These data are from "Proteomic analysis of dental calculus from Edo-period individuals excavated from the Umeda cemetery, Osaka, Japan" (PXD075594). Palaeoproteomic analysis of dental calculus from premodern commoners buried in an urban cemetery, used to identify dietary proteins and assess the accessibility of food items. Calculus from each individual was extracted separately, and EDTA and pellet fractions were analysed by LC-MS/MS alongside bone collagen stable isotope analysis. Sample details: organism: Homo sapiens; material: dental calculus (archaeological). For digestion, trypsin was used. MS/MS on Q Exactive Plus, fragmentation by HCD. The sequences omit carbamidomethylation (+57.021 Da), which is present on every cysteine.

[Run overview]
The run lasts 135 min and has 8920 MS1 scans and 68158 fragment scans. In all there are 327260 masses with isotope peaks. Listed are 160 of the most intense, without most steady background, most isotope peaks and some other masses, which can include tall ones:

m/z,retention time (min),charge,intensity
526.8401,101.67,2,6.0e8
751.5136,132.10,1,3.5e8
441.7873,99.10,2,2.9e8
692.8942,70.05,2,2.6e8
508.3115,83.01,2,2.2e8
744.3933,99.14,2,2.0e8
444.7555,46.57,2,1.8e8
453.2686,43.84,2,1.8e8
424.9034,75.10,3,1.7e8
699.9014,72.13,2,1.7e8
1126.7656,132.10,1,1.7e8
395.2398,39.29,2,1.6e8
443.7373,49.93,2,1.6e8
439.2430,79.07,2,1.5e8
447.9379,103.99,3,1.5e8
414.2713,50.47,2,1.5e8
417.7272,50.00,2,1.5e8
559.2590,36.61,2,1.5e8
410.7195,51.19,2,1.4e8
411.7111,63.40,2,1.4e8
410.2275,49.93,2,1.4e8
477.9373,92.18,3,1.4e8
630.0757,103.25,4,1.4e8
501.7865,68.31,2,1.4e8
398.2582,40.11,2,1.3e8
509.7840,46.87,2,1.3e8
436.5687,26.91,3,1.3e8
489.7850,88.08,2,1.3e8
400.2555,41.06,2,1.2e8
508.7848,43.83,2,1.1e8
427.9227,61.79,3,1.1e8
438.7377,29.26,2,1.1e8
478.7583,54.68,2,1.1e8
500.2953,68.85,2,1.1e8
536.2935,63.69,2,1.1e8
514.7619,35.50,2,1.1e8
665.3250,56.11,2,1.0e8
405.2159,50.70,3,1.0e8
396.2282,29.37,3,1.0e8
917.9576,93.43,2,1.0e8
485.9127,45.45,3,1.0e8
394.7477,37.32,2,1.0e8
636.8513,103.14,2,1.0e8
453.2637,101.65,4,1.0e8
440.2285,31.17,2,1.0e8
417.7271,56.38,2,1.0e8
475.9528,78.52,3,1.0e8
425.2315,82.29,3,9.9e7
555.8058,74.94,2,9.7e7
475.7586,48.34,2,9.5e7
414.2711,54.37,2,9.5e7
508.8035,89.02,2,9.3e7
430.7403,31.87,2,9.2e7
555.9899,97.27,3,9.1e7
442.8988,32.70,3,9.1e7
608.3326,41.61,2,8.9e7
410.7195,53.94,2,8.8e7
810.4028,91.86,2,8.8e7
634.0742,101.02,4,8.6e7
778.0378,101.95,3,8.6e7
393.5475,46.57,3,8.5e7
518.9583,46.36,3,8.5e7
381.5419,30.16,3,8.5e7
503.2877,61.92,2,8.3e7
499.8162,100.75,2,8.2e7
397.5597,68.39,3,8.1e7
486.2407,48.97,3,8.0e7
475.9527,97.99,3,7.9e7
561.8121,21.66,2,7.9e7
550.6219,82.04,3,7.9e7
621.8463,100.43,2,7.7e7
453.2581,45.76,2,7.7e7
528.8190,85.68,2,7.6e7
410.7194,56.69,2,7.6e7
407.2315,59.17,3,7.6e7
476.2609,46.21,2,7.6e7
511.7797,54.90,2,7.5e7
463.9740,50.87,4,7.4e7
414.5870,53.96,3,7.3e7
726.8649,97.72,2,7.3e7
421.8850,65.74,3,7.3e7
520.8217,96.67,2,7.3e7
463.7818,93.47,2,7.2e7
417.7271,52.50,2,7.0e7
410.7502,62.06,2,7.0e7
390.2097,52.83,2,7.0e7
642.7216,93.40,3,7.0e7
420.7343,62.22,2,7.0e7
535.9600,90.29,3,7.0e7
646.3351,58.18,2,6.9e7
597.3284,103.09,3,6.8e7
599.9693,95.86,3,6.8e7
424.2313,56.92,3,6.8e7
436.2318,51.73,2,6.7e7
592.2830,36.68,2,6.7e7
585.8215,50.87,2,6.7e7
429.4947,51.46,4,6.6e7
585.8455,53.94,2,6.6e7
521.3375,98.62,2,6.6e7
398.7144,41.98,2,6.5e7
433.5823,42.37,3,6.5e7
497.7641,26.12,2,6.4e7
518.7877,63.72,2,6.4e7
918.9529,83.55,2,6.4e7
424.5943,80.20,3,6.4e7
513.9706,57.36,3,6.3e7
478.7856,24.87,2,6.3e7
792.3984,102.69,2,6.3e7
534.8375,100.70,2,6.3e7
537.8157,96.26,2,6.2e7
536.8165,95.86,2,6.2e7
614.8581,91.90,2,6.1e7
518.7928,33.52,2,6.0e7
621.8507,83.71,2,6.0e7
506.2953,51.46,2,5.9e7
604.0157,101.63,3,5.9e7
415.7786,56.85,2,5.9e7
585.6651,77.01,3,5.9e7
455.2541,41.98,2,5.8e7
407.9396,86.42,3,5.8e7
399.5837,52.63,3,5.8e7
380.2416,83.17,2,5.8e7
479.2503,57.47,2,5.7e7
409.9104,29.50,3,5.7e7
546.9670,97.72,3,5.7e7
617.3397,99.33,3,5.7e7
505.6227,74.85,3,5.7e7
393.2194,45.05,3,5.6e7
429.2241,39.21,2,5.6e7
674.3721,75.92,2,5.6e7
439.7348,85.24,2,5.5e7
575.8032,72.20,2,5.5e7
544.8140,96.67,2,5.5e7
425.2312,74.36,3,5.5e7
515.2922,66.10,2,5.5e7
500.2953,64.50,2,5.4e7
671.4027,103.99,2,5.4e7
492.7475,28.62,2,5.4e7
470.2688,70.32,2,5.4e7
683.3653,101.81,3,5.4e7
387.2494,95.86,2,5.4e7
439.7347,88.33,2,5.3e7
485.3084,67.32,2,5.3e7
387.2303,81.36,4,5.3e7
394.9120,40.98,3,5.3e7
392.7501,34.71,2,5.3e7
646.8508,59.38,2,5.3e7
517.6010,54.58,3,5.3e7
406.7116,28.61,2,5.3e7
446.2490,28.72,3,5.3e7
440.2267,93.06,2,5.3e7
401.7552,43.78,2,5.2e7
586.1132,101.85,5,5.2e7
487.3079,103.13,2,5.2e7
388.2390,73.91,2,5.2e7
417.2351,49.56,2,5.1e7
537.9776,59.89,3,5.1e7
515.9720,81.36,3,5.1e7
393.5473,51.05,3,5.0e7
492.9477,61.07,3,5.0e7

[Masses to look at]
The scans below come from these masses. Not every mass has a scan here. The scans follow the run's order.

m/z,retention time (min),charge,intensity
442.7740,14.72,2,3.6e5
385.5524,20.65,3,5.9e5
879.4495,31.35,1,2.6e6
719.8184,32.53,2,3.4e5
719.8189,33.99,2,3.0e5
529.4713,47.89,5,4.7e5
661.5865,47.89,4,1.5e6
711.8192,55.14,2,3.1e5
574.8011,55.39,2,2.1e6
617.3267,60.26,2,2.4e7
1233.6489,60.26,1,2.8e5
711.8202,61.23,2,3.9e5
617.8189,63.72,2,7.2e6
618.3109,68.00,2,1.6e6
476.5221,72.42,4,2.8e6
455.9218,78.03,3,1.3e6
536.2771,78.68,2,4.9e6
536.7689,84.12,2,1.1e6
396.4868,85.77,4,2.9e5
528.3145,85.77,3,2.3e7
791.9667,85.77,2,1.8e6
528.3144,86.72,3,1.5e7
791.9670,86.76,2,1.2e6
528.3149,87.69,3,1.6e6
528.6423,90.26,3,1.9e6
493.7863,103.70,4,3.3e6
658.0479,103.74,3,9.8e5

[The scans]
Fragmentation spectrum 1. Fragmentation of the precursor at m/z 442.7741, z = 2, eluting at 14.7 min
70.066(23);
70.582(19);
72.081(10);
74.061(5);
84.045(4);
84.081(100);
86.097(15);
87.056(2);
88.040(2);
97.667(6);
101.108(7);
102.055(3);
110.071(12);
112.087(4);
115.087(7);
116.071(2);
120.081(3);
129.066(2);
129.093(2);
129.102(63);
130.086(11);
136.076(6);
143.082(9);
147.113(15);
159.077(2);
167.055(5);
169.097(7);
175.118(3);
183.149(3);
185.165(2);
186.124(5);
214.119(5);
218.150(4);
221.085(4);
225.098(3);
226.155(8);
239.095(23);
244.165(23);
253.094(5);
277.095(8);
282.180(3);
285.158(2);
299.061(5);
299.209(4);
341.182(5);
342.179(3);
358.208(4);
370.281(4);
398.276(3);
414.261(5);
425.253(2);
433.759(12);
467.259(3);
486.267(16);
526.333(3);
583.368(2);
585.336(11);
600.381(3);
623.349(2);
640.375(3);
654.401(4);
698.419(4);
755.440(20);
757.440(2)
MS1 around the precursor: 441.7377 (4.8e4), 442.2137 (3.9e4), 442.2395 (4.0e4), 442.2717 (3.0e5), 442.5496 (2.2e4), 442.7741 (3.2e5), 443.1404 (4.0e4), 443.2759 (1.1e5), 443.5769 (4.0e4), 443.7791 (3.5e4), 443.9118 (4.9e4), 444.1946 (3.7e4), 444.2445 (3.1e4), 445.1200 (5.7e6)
Ranked matches:
1) KGLVGANPK with an M+1 precursor 0.99
Fragment assignments:
| m/z | ion |
|---|---|
| 84.081 | K-NH3 immonium |
| 129.102 | y1-H2O |
| 244.165 | y2 |
| 70.066 | P immonium |
| 755.440 | y8 |
| 486.267 | y5 |
| 147.113 | y1 |
| 86.097 | L/I immonium |
| 433.759 | precursor-NH3^2 |
| 585.336 | y6 |
| 130.086 | y1-NH3 |
| 72.081 | V immonium |
| 226.155 | y2-H2O |
| 101.108 | a1 |
| 169.097 | b2-NH3 |
| 186.124 | b2 |
| 341.182 | y3-NH3 |
| 299.209 | b3 |
| 698.419 | y7 |
| 358.208 | y3 |
| 370.281 | a4 |
| 640.375 | b7 |
| 398.276 | b4 |
| 342.179 | int. VGAN |
| 282.180 | b3-NH3 |
| 526.333 | b6 |
| 623.349 | b7-NH3 |
| 87.056 | N immonium |

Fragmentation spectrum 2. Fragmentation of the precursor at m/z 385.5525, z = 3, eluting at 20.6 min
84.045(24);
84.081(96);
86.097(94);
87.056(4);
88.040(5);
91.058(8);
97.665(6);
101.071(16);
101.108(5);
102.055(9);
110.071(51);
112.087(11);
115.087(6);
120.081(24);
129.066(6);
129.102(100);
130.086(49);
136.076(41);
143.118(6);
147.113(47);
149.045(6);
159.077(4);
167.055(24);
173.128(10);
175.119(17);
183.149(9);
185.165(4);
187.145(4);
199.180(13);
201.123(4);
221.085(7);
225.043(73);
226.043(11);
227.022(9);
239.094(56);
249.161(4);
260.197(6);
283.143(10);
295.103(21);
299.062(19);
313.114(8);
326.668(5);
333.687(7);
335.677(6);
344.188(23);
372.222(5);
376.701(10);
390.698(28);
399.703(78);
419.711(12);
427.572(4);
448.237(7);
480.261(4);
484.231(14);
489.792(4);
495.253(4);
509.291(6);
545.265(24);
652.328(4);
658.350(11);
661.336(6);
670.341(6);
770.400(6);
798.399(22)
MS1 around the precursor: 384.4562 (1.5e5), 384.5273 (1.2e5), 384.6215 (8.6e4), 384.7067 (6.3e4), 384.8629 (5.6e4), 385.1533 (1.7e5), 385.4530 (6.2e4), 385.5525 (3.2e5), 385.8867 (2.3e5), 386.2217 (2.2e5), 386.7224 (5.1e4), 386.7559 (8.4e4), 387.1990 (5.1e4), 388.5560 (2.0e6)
Ranked matches:
1) HARFASQPLK 0.70
Fragment assignments:
| m/z | ion |
|---|---|
| 129.102 | y1-H2O |
| 84.081 | K-NH3 immonium |
| 86.097 | L/I immonium |
| 399.703 | b7^2 |
| 110.071 | H immonium |
| 130.086 | y1-NH3 |
| 147.113 | y1 |
| 390.698 | b7-H2O^2 |
| 120.081 | F immonium |
| 84.045 | Q-NH3 immonium |
| 798.399 | b7 |
| 101.071 | Q immonium |
| 112.087 | R-NH3 immonium |
| 509.291 | y9^2 |
| 770.400 | a7 |
| 335.677 | b6^2 |
| 670.341 | b6 |
| 260.197 | y2 |
| 101.108 | K immonium |
| 326.668 | b6-H2O^2 |
| 652.328 | b6-H2O |

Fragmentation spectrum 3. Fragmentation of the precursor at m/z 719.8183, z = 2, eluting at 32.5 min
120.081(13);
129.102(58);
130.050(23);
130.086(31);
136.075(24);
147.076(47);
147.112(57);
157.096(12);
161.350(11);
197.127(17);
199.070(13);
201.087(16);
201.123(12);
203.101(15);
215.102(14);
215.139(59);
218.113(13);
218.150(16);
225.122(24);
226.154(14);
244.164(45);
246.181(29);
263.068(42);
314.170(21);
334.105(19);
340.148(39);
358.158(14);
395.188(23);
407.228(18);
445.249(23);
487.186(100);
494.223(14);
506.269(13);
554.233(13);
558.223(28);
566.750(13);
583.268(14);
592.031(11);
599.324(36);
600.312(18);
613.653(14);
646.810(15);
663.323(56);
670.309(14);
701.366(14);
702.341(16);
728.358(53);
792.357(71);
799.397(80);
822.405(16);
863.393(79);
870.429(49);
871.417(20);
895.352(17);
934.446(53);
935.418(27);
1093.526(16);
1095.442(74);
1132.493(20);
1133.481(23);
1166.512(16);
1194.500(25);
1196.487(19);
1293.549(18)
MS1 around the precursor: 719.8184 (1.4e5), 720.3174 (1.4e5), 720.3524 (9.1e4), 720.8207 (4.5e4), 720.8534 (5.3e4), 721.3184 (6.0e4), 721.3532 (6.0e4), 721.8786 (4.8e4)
Ranked matches:
1) ELDM[+15.9949]AAEAM[+15.9949]RAAQ 0.99
Fragment assignments:
| m/z | ion |
|---|---|
| 487.186 | b4-H2O |
| 799.397 | y8-CH4SO |
| 863.393 | y8 |
| 792.357 | y7 |
| 215.139 | a2 |
| 663.323 | y6 |
| 934.446 | y9 |
| 147.076 | y1 |
| 340.148 | b3-H2O |
| 599.324 | y6-CH4SO |
| 558.223 | b5-H2O |
| 225.122 | b2-H2O |
| 445.249 | y4 |
| 130.050 | y1-NH3 |
| 1132.493 | b10-H2O |
| 334.105 | int. DM[+15.9949]A |
| 1196.487 | y11 |
| 201.087 | y2-NH3 |
| 583.268 | b6-CH4SO |
| 358.158 | b3 |
| 218.113 | y2 |
| 566.750 | b10-H2O^2 |

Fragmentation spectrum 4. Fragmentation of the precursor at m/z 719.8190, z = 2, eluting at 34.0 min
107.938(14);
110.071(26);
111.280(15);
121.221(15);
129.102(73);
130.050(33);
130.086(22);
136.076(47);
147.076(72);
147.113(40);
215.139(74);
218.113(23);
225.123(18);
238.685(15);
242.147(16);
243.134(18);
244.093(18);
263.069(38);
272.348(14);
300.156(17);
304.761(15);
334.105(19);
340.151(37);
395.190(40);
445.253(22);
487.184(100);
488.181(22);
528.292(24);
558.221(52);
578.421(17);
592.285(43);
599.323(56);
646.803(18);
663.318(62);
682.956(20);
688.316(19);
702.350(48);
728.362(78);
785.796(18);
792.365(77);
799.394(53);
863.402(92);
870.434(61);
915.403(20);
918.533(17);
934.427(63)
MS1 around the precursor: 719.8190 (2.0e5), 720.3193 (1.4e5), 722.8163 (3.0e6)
Same precursor as scan 3. Shared peaks include scan 3's y1, y2, y4, y6, y7 and y8.
Ranked matches:
1) ELDM[+15.9949]AAEAM[+15.9949]RAAQ 0.99
Fragment assignments:
| m/z | ion |
|---|---|
| 487.184 | b4-H2O |
| 863.402 | y8 |
| 792.365 | y7 |
| 215.139 | a2 |
| 147.076 | y1 |
| 663.318 | y6 |
| 599.323 | y6-CH4SO |
| 558.221 | b5-H2O |
| 592.285 | y5 |
| 263.069 | int. DM[+15.9949] |
| 340.151 | b3-H2O |
| 130.050 | y1-NH3 |
| 218.113 | y2 |
| 445.253 | y4 |
| 334.105 | int. DM[+15.9949]A |
| 243.134 | b2 |
| 225.123 | b2-H2O |

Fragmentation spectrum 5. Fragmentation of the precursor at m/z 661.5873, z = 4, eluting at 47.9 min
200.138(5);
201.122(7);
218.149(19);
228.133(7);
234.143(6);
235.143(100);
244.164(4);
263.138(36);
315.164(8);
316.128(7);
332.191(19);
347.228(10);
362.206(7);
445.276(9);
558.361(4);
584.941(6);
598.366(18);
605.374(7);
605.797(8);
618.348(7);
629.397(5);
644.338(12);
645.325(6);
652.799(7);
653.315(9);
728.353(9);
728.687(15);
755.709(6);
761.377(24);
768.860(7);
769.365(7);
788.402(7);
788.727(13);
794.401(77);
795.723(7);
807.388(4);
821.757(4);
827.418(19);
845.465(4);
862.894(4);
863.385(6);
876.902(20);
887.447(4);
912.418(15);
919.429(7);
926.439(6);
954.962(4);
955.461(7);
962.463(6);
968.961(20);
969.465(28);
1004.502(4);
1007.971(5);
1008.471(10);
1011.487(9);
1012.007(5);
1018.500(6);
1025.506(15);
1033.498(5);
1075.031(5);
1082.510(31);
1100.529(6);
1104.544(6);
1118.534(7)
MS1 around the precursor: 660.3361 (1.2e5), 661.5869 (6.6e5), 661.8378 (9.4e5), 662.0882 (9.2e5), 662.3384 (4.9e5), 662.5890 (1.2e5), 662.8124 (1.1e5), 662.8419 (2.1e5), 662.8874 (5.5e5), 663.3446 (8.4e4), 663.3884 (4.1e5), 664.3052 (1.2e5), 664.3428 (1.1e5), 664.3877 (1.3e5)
Ranked matches:
1) YVVVGHSERREYHGETDALINAK 0.90
Fragment assignments:
| m/z | ion |
|---|---|
| 235.143 | a2 |
| 794.401 | y21^3 |
| 263.138 | b2 |
| 761.377 | y20^3 |
| 218.149 | y2 |
| 332.191 | y3 |
| 827.418 | y22^3 |
| 728.687 | y19^3+i |
| 1008.471 | b17^2+i |
| 728.353 | y19^3 |
| 445.276 | y4 |
| 315.164 | y3-NH3 |
| 362.206 | b3 |
| 228.133 | int. IN |
| 201.122 | y2-NH3 |
| 629.397 | y6 |
| 1007.971 | b17^2 |
| 200.138 | y2-H2O |
| 845.465 | y8 |
| 558.361 | y5 |

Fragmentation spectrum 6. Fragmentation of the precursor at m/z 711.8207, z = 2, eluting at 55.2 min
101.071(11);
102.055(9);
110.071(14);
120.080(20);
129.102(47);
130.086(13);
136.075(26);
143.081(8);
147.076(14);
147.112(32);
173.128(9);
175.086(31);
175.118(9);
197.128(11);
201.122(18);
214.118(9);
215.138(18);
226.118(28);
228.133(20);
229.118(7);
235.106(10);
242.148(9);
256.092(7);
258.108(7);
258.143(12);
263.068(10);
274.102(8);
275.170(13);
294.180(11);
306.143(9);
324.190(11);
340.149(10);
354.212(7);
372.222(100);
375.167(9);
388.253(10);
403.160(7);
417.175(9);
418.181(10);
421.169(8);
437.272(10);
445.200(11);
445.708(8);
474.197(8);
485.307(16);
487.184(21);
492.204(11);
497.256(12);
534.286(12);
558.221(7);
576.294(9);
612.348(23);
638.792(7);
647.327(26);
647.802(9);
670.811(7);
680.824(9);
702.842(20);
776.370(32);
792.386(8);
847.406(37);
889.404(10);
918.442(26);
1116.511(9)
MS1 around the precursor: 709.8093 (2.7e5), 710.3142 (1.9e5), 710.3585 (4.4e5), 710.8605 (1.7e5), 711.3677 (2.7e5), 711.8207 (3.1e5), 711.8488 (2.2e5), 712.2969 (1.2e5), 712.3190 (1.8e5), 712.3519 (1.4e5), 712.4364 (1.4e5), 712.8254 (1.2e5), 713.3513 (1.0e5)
Compared with scan 3, the neutral mass is about 16.00 Da lighter. Shared peaks include scan 3's y1. Shifted by that mass: scan 3's y6 to 647.327, y7 to 776.370, y8 to 847.406, y9 to 918.442.
Ranked matches:
1) ELDM[+15.9949]AAEAMRAAQ 0.99
Fragment assignments:
| m/z | ion |
|---|---|
| 847.406 | y8 |
| 776.370 | y7 |
| 647.327 | y6 |
| 918.442 | y9 |
| 487.184 | b4-H2O |
| 215.138 | a2 |
| 147.076 | y1 |
| 101.071 | Q immonium |
| 340.149 | b3-H2O |
| 1116.511 | y11-CH4SO |
| 102.055 | a1 |
| 576.294 | y5 |
| 558.221 | b5-H2O |
| 403.160 | int. AEAM |

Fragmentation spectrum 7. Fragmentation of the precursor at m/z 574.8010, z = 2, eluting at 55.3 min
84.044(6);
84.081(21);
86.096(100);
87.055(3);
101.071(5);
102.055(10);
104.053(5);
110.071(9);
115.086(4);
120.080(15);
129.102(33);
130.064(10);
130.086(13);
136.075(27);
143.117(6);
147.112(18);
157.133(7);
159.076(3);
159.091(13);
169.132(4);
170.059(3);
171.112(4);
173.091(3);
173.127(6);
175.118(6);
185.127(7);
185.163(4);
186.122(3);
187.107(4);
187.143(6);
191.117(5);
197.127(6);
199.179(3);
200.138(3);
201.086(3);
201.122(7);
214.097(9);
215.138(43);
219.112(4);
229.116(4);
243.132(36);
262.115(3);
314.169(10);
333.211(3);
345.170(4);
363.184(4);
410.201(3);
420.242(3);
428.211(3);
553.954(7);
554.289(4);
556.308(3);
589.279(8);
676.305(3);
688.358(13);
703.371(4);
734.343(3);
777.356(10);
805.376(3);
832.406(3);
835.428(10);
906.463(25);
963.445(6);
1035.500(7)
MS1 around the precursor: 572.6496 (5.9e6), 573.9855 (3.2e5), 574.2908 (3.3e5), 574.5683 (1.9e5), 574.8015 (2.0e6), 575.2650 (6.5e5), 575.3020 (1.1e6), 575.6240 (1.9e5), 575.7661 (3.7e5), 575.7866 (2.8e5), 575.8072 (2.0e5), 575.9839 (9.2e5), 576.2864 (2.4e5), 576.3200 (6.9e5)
Ranked matches:
1) LEAFNPGSSVK 0.99
Fragment assignments:
| m/z | ion |
|---|---|
| 86.096 | L/I immonium |
| 215.138 | a2 |
| 243.132 | b2 |
| 129.102 | y1-H2O |
| 906.463 | y9 |
| 84.081 | K-NH3 immonium |
| 147.112 | y1 |
| 120.080 | F immonium |
| 130.086 | y1-NH3 |
| 688.358 | y7 |
| 102.055 | E immonium |
| 314.169 | b3 |
| 835.428 | y8 |
| 1035.500 | y10 |
| 84.044 | E-H2O immonium |
| 191.117 | int. AF-CO |
| 219.112 | int. AF |
| 187.107 | int. SV |
| 87.055 | N immonium |
| 262.115 | int. FN |
| 201.086 | int. EA |
| 420.242 | y4 |
| 556.308 | y6-H2O |
| 333.211 | y3 |
| 428.211 | int. PGSSV |
| 173.091 | int. EA-CO |

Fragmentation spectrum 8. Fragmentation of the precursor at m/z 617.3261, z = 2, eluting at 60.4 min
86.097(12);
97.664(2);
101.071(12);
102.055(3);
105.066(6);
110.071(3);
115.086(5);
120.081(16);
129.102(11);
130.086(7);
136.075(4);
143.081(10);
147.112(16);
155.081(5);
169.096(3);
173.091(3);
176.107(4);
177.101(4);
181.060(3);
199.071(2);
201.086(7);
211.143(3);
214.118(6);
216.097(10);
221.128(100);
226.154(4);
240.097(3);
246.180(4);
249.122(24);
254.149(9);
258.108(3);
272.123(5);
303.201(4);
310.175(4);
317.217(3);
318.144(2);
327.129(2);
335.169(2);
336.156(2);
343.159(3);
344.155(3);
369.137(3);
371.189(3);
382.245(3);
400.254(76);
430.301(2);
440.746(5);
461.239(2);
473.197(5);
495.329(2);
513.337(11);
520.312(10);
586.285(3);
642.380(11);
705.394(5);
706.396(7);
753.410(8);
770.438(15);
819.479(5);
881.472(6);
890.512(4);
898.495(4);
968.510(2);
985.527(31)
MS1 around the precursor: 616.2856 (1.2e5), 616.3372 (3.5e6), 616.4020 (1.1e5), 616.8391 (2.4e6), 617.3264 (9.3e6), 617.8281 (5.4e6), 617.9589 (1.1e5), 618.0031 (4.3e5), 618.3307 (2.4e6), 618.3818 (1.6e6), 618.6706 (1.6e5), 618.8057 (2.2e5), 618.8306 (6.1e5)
Ranked matches:
1) TFSQQELPGVK 0.99
Fragment assignments:
| m/z | ion |
|---|---|
| 221.128 | a2 |
| 400.254 | y4 |
| 985.527 | y9 |
| 249.122 | b2 |
| 120.081 | F immonium |
| 147.112 | y1 |
| 770.438 | y7 |
| 101.071 | Q immonium |
| 86.097 | L/I immonium |
| 642.380 | y6 |
| 513.337 | y5 |
| 129.102 | y1-H2O |
| 216.097 | int. SQ |
| 254.149 | int. PGV |
| 753.410 | y7-NH3 |
| 130.086 | y1-NH3 |
| 881.472 | y8-NH3 |
| 473.197 | int. SQQE |
| 155.081 | int. PG |
| 440.746 | y8-H2O^2 |
| 246.180 | y2 |
| 303.201 | y3 |
| 898.495 | y8 |
| 371.189 | int. QEL |
| 258.108 | int. QE |
| 344.155 | int. SQQ |
| 382.245 | y4-H2O |
| 240.097 | int. QE-H2O |
| 102.055 | E immonium |
| 211.143 | int. LP |
| 968.510 | y9-NH3 |
| 318.144 | b3-H2O |
| 336.156 | b3 |

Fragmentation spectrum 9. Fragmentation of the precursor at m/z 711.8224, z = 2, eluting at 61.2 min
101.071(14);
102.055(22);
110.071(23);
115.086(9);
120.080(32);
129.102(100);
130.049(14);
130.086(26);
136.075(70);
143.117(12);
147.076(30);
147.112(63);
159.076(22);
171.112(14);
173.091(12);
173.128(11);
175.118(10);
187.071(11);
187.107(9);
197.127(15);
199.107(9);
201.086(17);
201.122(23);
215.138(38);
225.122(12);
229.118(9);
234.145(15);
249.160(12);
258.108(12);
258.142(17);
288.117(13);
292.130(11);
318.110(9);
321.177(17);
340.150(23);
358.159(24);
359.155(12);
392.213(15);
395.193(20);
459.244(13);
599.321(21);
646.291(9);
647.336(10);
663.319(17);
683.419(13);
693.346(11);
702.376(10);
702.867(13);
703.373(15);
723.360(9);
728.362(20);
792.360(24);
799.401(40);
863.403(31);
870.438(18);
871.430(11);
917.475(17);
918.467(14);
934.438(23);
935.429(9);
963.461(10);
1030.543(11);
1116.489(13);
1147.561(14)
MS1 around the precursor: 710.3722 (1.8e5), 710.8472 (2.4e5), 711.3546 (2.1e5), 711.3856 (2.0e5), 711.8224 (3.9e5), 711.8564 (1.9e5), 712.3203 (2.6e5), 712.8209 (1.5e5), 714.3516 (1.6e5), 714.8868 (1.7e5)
Compared with scan 3, this peptide measures about 15.99 Da lighter. The peaks in common include that scan's b3, y1, y6, y7, y8 and y9.
Ranked matches:
1) ELDMAAEAM[+15.9949]RAAQ 0.99
Fragment assignments:
| m/z | ion |
|---|---|
| 799.401 | y8-CH4SO |
| 215.138 | a2 |
| 863.403 | y8 |
| 147.076 | y1 |
| 792.360 | y7 |
| 358.159 | b3 |
| 340.150 | b3-H2O |
| 934.438 | y9 |
| 102.055 | a1 |
| 599.321 | y6-CH4SO |
| 728.362 | y7-CH4SO |
| 870.438 | y9-CH4SO |
| 663.319 | y6 |
| 201.086 | y2-NH3 |
| 130.049 | y1-NH3 |
| 101.071 | Q immonium |
| 1116.489 | b10-H2O |
| 225.122 | b2-H2O |
| 318.110 | int. DMA |
| 646.291 | y6-NH3 |

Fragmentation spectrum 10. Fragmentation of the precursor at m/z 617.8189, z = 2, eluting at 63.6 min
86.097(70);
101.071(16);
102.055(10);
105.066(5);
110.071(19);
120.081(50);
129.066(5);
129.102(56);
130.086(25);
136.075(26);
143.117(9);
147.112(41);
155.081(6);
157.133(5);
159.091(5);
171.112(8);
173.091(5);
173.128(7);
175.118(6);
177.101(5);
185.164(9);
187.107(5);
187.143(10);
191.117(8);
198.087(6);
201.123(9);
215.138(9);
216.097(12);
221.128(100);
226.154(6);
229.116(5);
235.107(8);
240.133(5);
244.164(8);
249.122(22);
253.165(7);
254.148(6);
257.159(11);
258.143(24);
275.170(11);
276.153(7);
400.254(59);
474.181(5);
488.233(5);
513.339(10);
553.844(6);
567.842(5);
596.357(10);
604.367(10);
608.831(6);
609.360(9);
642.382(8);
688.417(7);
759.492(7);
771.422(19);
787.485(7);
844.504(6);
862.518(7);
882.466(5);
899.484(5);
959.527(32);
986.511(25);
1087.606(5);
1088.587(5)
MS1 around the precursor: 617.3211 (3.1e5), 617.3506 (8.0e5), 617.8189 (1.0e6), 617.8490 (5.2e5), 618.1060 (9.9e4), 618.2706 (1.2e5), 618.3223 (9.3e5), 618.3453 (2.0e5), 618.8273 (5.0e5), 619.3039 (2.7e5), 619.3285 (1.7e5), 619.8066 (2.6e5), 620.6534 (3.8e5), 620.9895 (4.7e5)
Against scan 8, the neutral mass is about 0.99 Da heavier. Shared peaks include that scan's b2, y1, y4, y5 and y6. Moved by the same mass: scan 8's y7 to 771.422, y8 to 899.484, y9 to 986.511.
Ranked matches:
1) TFSQQ[+0.9840]ELPGVK 0.99
Fragment assignments:
| m/z | ion |
|---|---|
| 221.128 | a2 |
| 86.097 | L/I immonium |
| 400.254 | y4 |
| 129.102 | y1-H2O |
| 120.081 | F immonium |
| 147.112 | y1 |
| 986.511 | y9 |
| 130.086 | y1-NH3 |
| 249.122 | b2 |
| 771.422 | y7 |
| 101.071 | Q immonium |
| 216.097 | int. SQ |
| 102.055 | E immonium |
| 513.339 | y5 |
| 235.107 | int. FS |
| 642.382 | y6 |
| 254.148 | int. PGV |
| 155.081 | int. PG |
| 198.087 | int. SQ-H2O |
| 899.484 | y8 |
| 474.181 | int. SQQ[+0.9840]E |

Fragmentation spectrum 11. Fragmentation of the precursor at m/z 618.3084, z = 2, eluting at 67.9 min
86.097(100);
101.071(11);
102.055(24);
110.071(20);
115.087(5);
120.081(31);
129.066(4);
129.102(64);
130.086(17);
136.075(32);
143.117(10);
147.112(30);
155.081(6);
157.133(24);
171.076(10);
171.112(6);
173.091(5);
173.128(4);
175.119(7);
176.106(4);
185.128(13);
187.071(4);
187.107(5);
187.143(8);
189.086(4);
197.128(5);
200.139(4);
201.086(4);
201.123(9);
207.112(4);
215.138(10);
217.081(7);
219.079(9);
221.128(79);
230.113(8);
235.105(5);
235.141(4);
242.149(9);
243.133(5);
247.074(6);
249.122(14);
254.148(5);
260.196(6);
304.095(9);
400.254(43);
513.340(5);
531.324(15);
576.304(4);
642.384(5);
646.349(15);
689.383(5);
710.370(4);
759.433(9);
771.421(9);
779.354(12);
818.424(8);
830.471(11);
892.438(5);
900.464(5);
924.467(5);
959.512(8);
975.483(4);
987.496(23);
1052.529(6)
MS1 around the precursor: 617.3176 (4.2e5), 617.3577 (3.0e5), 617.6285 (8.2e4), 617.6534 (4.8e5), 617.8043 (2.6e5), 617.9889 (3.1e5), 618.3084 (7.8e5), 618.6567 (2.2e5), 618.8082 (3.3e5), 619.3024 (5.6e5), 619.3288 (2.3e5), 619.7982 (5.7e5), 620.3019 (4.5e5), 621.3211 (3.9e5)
Against scan 10, this peptide measures about 0.98 Da heavier. Recurring here: that scan's b2, y1, y4, y5, y6 and y7. Shifted by that mass: that scan's y8 to 900.464, y9 to 987.496.
Ranked matches:
1) TFSQ[+0.9840]Q[+0.9840]ELPGVK 0.99
Fragment assignments:
| m/z | ion |
|---|---|
| 86.097 | L/I immonium |
| 221.128 | a2 |
| 129.102 | y1-H2O |
| 400.254 | y4 |
| 120.081 | F immonium |
| 147.112 | y1 |
| 102.055 | E immonium |
| 987.496 | y9 |
| 130.086 | y1-NH3 |
| 249.122 | b2 |
| 215.138 | int. EL-CO |
| 771.421 | y7 |
| 217.081 | int. SQ[+0.9840] |
| 155.081 | int. PG |
| 642.384 | y6 |
| 243.133 | int. EL |
| 513.340 | y5 |
| 235.105 | int. FS |
| 254.148 | int. PGV |
| 900.464 | y8 |
| 207.112 | int. FS-CO |
| 189.086 | int. SQ[+0.9840]-CO |

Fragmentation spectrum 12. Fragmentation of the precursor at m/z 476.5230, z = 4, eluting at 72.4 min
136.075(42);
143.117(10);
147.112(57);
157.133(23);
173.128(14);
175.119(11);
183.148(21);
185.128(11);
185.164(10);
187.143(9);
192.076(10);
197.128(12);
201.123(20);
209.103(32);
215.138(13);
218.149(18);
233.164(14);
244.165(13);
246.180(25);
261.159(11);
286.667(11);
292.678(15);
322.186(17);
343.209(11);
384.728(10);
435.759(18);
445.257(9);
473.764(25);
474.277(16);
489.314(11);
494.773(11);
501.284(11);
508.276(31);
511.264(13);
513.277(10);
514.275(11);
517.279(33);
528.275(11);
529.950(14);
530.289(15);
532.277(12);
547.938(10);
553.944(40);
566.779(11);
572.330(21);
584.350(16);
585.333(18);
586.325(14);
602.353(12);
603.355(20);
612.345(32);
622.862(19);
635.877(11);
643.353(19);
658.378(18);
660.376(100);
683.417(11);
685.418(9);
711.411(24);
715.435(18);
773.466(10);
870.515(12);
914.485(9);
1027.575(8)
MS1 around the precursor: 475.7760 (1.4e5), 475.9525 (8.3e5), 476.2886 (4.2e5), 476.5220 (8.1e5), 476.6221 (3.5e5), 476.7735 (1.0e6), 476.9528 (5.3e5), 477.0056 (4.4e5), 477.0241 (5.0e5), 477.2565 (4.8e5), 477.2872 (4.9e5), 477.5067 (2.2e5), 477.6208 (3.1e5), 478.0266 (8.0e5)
Ranked matches: unidentified

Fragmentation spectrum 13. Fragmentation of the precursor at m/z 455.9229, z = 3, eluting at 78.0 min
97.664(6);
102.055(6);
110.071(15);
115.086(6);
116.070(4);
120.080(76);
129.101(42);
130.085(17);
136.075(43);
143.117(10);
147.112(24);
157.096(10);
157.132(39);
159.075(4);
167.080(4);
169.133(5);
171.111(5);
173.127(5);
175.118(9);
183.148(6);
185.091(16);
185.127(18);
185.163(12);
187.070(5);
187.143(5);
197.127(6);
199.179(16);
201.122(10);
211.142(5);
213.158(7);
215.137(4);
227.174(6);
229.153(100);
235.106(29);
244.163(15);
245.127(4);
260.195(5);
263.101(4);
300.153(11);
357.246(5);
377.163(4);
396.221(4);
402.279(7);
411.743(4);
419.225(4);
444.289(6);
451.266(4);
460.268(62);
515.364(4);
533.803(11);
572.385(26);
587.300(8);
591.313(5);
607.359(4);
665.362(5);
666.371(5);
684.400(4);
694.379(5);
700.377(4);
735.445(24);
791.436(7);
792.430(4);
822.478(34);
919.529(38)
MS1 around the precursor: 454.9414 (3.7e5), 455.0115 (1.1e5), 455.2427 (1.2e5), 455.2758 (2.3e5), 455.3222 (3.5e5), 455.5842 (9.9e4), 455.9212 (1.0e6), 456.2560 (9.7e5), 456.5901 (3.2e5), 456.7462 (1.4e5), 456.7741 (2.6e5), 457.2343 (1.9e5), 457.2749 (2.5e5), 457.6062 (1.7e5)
Ranked matches:
1) LADFPSYGLVRK 0.99
Fragment assignments:
| m/z | ion |
|---|---|
| 120.080 | F immonium |
| 460.268 | y8^2 |
| 136.075 | Y immonium |
| 129.101 | y1-H2O |
| 157.132 | a2 |
| 919.529 | y8 |
| 822.478 | y7 |
| 235.106 | int. DF-CO |
| 572.385 | y5 |
| 147.112 | y1 |
| 735.445 | y6 |
| 185.127 | b2 |
| 130.085 | y1-NH3 |
| 185.091 | int. PS |
| 185.163 | int. LV-CO |
| 533.803 | y9^2 |
| 300.153 | b3 |
| 157.096 | int. PS-CO |
| 143.117 | int. GL-CO |
| 213.158 | int. LV |
| 402.279 | y3 |
| 171.111 | int. GL |
| 591.313 | y10^2 |
| 187.070 | int. AD |
| 515.364 | y4 |
| 411.743 | y7^2 |
| 245.127 | int. FP |
| 167.080 | int. PS-H2O |
| 451.266 | y8-H2O^2 |
| 159.075 | int. AD-CO |
| 263.101 | int. DF |

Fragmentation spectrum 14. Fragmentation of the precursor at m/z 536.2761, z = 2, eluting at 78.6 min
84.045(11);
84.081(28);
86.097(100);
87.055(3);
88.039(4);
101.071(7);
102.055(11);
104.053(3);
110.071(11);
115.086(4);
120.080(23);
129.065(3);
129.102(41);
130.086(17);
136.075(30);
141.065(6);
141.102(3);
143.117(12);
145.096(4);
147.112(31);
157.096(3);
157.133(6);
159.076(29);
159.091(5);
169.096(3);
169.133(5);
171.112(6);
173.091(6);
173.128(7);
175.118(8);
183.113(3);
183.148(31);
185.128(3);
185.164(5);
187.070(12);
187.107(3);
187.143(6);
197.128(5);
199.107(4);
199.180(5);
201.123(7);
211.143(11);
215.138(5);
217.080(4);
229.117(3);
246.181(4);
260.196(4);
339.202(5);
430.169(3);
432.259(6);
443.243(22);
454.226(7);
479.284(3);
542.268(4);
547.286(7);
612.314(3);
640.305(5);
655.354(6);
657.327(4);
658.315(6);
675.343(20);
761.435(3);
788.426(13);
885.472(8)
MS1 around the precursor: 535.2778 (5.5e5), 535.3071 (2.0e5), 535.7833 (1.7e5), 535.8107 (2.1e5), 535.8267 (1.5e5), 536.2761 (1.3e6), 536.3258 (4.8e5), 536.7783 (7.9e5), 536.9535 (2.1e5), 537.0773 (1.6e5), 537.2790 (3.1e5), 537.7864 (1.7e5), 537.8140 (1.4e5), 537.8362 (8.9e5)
Ranked matches:
1) DAPIQDWVK 0.99
Fragment assignments:
| m/z | ion |
|---|---|
| 86.097 | L/I immonium |
| 129.102 | y1-H2O |
| 147.112 | y1 |
| 183.148 | int. PI-CO |
| 159.076 | a2 |
| 84.081 | K-NH3 immonium |
| 443.243 | y7^2 |
| 675.343 | y5 |
| 130.086 | y1-NH3 |
| 788.426 | y6 |
| 187.070 | b2 |
| 211.143 | int. PI |
| 84.045 | Q-NH3 immonium |
| 885.472 | y7 |
| 454.226 | int. PIQD |
| 101.071 | Q immonium |
| 547.286 | y4 |
| 432.259 | y3 |
| 658.315 | y5-NH3 |
| 159.091 | W immonium |
| 339.202 | int. PIQ |
| 640.305 | int. PIQDW |
| 88.039 | a1 |
| 246.181 | y2 |
| 657.327 | y5-H2O |
| 430.169 | int. QDW |
| 169.096 | int. AP |
| 141.102 | int. AP-CO |

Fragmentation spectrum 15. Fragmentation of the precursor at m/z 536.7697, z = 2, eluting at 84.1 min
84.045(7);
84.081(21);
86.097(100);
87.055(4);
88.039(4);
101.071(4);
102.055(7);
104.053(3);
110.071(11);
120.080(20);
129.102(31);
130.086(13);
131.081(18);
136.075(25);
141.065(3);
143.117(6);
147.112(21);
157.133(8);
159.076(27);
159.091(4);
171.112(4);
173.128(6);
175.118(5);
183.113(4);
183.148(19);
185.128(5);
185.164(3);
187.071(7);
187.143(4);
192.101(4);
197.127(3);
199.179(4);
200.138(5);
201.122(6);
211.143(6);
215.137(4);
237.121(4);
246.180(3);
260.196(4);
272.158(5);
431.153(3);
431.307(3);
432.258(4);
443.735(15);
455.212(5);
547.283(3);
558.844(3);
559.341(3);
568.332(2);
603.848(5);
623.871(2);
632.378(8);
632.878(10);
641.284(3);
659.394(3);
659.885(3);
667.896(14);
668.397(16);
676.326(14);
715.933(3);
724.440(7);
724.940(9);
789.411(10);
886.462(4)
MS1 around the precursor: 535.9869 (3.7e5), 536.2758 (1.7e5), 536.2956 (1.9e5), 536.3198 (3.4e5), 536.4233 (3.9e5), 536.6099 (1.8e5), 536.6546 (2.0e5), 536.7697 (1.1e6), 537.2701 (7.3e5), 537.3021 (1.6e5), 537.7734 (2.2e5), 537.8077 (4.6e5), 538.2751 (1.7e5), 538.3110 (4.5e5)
Relative to scan 14, the neutral mass is about 0.99 Da heavier. The peaks in common include scan 14's b2, y1, y2, y3 and y4. Moved by the same mass, divided by the ion's charge: that scan's y5 to 676.326, y6 to 789.411, y7 to 886.462, y7^2 to 443.735.
Ranked matches:
1) DAPIQ[+0.9840]DWVK 0.99
Fragment assignments:
| m/z | ion |
|---|---|
| 86.097 | L/I immonium |
| 129.102 | y1-H2O |
| 159.076 | a2 |
| 147.112 | y1 |
| 84.081 | K-NH3 immonium |
| 443.735 | y7^2 |
| 676.326 | y5 |
| 130.086 | y1-NH3 |
| 789.411 | y6 |
| 187.071 | b2 |
| 455.212 | int. PIQ[+0.9840]D |
| 886.462 | y7 |
| 88.039 | a1 |
| 159.091 | W immonium |
| 432.258 | y3 |
| 547.283 | y4 |
| 246.180 | y2 |
| 431.153 | int. Q[+0.9840]DW |

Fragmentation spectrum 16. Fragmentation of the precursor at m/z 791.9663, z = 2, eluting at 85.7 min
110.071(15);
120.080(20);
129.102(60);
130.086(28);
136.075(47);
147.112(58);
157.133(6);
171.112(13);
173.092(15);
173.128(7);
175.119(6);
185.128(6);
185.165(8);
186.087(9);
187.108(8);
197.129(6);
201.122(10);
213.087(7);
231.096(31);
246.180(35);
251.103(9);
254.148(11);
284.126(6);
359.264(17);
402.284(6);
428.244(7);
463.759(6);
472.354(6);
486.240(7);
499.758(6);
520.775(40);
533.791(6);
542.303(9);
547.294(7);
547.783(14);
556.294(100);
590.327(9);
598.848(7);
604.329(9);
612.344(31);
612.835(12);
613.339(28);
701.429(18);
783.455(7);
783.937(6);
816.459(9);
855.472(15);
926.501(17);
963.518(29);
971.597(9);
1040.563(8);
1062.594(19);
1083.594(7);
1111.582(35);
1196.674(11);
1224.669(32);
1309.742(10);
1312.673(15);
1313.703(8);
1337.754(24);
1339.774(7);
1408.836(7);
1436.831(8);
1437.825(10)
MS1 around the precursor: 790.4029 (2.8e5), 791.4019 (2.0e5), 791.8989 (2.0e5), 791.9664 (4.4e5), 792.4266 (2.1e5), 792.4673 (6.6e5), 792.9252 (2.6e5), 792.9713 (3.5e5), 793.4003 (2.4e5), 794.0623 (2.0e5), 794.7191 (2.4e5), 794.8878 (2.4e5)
Ranked matches:
1) LGRGIDSGVANALLVK 0.99
Fragment assignments:
| m/z | ion |
|---|---|
| 556.294 | b12^2 |
| 129.102 | y1-H2O |
| 147.112 | y1 |
| 520.775 | b11^2 |
| 246.180 | y2 |
| 1111.582 | b12 |
| 1224.669 | b13 |
| 612.344 | b6 |
| 130.086 | y1-NH3 |
| 1337.754 | b14 |
| 359.264 | y3 |
| 926.501 | b10 |
| 855.472 | b9 |
| 547.783 | b12-NH3^2 |
| 171.112 | b2 |
| 612.835 | b13^2 |
| 1196.674 | a13 |
| 1437.825 | b15+i |
| 971.597 | y10 |
| 186.087 | int. AN |
| 604.329 | b13-NH3^2 |
| 1436.831 | b15 |
| 783.455 | precursor-NH3^2 |
| 1083.594 | a12 |
| 547.294 | b12-H2O^2 |
| 157.133 | int. AL-CO |
| 185.128 | int. AL |
| 463.759 | b10^2 |
| 472.354 | y4 |

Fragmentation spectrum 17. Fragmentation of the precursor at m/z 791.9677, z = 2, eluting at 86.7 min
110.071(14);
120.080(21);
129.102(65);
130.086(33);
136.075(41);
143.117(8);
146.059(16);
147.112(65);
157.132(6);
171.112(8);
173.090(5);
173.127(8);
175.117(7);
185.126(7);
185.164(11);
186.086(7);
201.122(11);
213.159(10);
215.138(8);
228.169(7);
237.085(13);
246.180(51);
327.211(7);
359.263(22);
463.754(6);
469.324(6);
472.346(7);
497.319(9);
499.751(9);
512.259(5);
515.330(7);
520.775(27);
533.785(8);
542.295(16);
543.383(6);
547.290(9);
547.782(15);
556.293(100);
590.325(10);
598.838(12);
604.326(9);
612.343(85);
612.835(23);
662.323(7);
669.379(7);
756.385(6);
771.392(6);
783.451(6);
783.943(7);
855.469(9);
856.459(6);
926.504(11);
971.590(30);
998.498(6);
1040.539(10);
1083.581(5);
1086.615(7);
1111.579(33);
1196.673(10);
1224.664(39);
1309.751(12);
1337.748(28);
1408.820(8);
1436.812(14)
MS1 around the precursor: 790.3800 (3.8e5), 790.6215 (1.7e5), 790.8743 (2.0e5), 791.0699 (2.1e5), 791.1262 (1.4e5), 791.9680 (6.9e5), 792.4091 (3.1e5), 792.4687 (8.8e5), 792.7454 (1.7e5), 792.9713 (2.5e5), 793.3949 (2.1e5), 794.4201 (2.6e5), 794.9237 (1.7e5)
Same precursor as scan 16. The peaks in common include that scan's b13^2, b14, b15, y1, y2, y3, y4 and y10.
Ranked matches:
1) LGRGIDSGVANALLVK 0.99
Fragment assignments:
| m/z | ion |
|---|---|
| 556.293 | b12^2 |
| 612.343 | b6 |
| 129.102 | y1-H2O |
| 147.112 | y1 |
| 246.180 | y2 |
| 1224.664 | b13 |
| 130.086 | y1-NH3 |
| 1111.579 | b12 |
| 971.590 | y10 |
| 1337.748 | b14 |
| 520.775 | b11^2 |
| 612.835 | b13^2 |
| 359.263 | y3 |
| 547.782 | b12-NH3^2 |
| 1436.812 | b15 |
| 1309.751 | a14 |
| 926.504 | b10 |
| 185.164 | int. LV-CO |
| 1040.539 | b11 |
| 1196.673 | a13 |
| 213.159 | int. LV |
| 855.469 | b9 |
| 497.319 | b5 |
| 604.326 | b13-NH3^2 |
| 547.290 | b12-H2O^2 |
| 1408.820 | a15 |
| 143.117 | a2 |
| 171.112 | b2 |
| 472.346 | y4 |
| 669.379 | b14^2 |
| 186.086 | int. AN |
| 327.211 | b3 |
| 1086.615 | y11 |
| 228.169 | y2-H2O |
| 185.126 | int. AL |
| 157.132 | int. AL-CO |
| 469.324 | a5 |
| 783.451 | precursor-NH3^2 |
| 463.754 | b10^2 |
| 543.383 | y5 |
| 1083.581 | a12 |
| 512.259 | b11-NH3^2 |

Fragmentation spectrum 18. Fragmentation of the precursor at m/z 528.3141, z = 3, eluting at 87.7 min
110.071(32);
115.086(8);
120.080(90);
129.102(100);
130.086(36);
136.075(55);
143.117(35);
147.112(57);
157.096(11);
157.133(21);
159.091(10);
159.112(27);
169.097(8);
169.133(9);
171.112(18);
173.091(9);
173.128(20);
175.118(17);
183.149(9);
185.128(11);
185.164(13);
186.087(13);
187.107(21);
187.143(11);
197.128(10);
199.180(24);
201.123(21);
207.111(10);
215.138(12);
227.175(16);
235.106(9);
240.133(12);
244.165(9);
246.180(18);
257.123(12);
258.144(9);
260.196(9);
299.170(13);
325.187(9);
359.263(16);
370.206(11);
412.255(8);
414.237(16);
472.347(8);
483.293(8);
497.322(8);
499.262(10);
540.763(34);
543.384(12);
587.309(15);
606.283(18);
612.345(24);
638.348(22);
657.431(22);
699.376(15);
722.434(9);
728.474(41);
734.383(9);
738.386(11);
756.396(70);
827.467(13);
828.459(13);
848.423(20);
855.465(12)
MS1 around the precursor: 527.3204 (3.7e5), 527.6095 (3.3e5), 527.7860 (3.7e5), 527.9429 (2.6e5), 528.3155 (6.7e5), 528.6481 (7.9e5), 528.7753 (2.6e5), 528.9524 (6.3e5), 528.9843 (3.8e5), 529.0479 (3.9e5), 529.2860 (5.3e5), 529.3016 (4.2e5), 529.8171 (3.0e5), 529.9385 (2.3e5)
Same neutral mass as scan 17, in a different charge state. Shared peaks include scan 17's b5, b6, b9, y1, y2, y3, y4 and y5.
Ranked matches:
1) LGRGIDSGVANALLVK 0.99
Fragment assignments:
| m/z | ion |
|---|---|
| 129.102 | y1-H2O |
| 756.396 | b8 |
| 147.112 | y1 |
| 130.086 | y1-NH3 |
| 143.117 | a2 |
| 612.345 | b6 |
| 657.431 | y6 |
| 171.112 | b2 |
| 246.180 | y2 |
| 359.263 | y3 |
| 699.376 | b7 |
| 299.170 | int. NAL |
| 827.467 | a9 |
| 543.384 | y5 |
| 855.465 | b9 |
| 257.123 | int. ANA |
| 738.386 | b8-H2O |
| 370.206 | int. ANAL |
| 472.347 | y4 |
| 412.255 | int. NALL |
| 497.322 | b5 |

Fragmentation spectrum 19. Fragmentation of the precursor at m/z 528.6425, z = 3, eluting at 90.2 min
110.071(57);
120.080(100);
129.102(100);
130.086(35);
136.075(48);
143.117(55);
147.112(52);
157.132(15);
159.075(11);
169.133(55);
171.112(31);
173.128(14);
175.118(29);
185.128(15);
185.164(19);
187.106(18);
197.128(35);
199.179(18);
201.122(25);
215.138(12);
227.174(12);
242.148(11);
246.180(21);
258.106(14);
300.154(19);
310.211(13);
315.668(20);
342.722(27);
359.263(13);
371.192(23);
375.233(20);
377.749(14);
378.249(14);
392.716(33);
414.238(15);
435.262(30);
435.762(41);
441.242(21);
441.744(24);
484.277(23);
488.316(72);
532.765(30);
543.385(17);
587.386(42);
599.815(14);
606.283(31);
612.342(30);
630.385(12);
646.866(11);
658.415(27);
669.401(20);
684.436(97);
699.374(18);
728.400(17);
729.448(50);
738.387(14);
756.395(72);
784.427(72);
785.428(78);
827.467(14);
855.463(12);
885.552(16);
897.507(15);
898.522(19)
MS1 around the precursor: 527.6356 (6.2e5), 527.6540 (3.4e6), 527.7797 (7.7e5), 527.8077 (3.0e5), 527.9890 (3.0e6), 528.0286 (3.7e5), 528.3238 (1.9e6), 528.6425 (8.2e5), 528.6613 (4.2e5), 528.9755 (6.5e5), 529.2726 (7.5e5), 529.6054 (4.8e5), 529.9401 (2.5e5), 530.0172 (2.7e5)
Against scan 17, this peptide measures about 0.98 Da heavier. Recurring here: that scan's b2, b6, b9, y1, y2, y3 and y5.
Ranked matches:
1) LGRGIDSGVAN[+0.9840]ALLVK 0.99
Fragment assignments:
| m/z | ion |
|---|---|
| 129.102 | y1-H2O |
| 756.395 | b8 |
| 143.117 | a2 |
| 147.112 | y1 |
| 729.448 | y7 |
| 130.086 | y1-NH3 |
| 171.112 | b2 |
| 612.342 | b6 |
| 658.415 | y6 |
| 371.192 | int. AN[+0.9840]AL |
| 246.180 | y2 |
| 300.154 | int. N[+0.9840]AL |
| 699.374 | b7 |
| 728.400 | a8 |
| 543.385 | y5 |
| 738.387 | b8-H2O |
| 827.467 | a9 |
| 258.106 | int. AN[+0.9840]A |
| 359.263 | y3 |
| 855.463 | b9 |

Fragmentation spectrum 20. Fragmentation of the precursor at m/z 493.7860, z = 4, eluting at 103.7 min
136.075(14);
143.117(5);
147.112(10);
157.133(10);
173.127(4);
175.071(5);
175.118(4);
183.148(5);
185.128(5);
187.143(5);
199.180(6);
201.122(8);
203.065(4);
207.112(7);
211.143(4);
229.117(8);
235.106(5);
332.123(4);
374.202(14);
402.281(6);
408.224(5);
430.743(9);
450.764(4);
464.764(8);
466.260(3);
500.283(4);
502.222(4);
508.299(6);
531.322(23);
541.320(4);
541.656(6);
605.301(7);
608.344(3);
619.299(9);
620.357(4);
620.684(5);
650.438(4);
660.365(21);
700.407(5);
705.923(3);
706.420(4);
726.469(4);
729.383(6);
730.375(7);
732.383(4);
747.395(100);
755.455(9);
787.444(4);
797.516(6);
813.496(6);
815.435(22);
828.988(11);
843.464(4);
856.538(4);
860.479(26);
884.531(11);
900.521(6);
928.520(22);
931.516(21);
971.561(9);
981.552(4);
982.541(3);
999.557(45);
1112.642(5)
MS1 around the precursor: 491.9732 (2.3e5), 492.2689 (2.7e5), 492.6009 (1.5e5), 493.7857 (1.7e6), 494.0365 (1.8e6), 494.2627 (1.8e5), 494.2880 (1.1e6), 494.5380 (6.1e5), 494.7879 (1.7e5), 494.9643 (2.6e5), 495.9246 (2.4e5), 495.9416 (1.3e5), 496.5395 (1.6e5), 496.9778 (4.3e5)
Ranked matches:
1) LDSFVRPLLAISEERVK 0.99
Fragment assignments:
| m/z | ion |
|---|---|
| 747.395 | y6 |
| 860.479 | y7 |
| 531.322 | y4 |
| 815.435 | b7 |
| 928.520 | b8 |
| 931.516 | y8 |
| 660.365 | y5 |
| 374.202 | y6^2 |
| 828.988 | y14^2 |
| 157.133 | int. LA-CO |
| 147.112 | y1 |
| 430.743 | y7^2 |
| 755.455 | y13^2 |
| 229.117 | b2 |
| 201.122 | a2 |
| 464.764 | b8^2 |
| 207.112 | int. SF-CO |
| 730.375 | y6-NH3 |
| 729.383 | y6-H2O |
| 900.521 | a8 |
| 402.281 | y3 |
| 175.071 | int. DS-CO |
| 183.148 | int. PL-CO |
| 185.128 | int. LA |
| 408.224 | b7^2 |
| 235.106 | int. SF |
| 1112.642 | b10 |
| 706.420 | y12^2+i |
| 203.065 | int. DS |
| 211.143 | int. PL |
| 502.222 | int. SEER |
| 787.444 | a7 |
| 705.923 | y12^2 |
| 466.260 | y8^2 |

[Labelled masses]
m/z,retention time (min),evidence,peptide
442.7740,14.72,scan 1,KGLVGANPK with an M+1 precursor
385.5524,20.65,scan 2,HARFASQPLK (uncertain)
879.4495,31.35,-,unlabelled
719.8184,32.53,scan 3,ELDM[+15.9949]AAEAM[+15.9949]RAAQ
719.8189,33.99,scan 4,ELDM[+15.9949]AAEAM[+15.9949]RAAQ
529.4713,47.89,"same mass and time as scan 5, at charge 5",YVVVGHSERREYHGETDALINAK
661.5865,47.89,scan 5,YVVVGHSERREYHGETDALINAK
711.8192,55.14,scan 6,ELDM[+15.9949]AAEAMRAAQ
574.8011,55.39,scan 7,LEAFNPGSSVK
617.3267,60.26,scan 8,TFSQQELPGVK
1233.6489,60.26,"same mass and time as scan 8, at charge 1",TFSQQELPGVK
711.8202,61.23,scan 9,ELDMAAEAM[+15.9949]RAAQ
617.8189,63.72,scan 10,TFSQQ[+0.9840]ELPGVK
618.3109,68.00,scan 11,TFSQ[+0.9840]Q[+0.9840]ELPGVK
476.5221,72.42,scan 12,unlabelled
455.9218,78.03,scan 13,LADFPSYGLVRK
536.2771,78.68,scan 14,DAPIQDWVK
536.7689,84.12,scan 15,DAPIQ[+0.9840]DWVK
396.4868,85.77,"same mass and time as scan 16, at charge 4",LGRGIDSGVANALLVK
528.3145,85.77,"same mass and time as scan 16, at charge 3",LGRGIDSGVANALLVK
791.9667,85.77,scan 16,LGRGIDSGVANALLVK
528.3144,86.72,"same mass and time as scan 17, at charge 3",LGRGIDSGVANALLVK
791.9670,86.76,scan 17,LGRGIDSGVANALLVK
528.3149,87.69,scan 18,LGRGIDSGVANALLVK
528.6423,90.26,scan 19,LGRGIDSGVAN[+0.9840]ALLVK
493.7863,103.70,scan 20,LDSFVRPLLAISEERVK
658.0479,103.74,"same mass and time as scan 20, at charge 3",LDSFVRPLLAISEERVK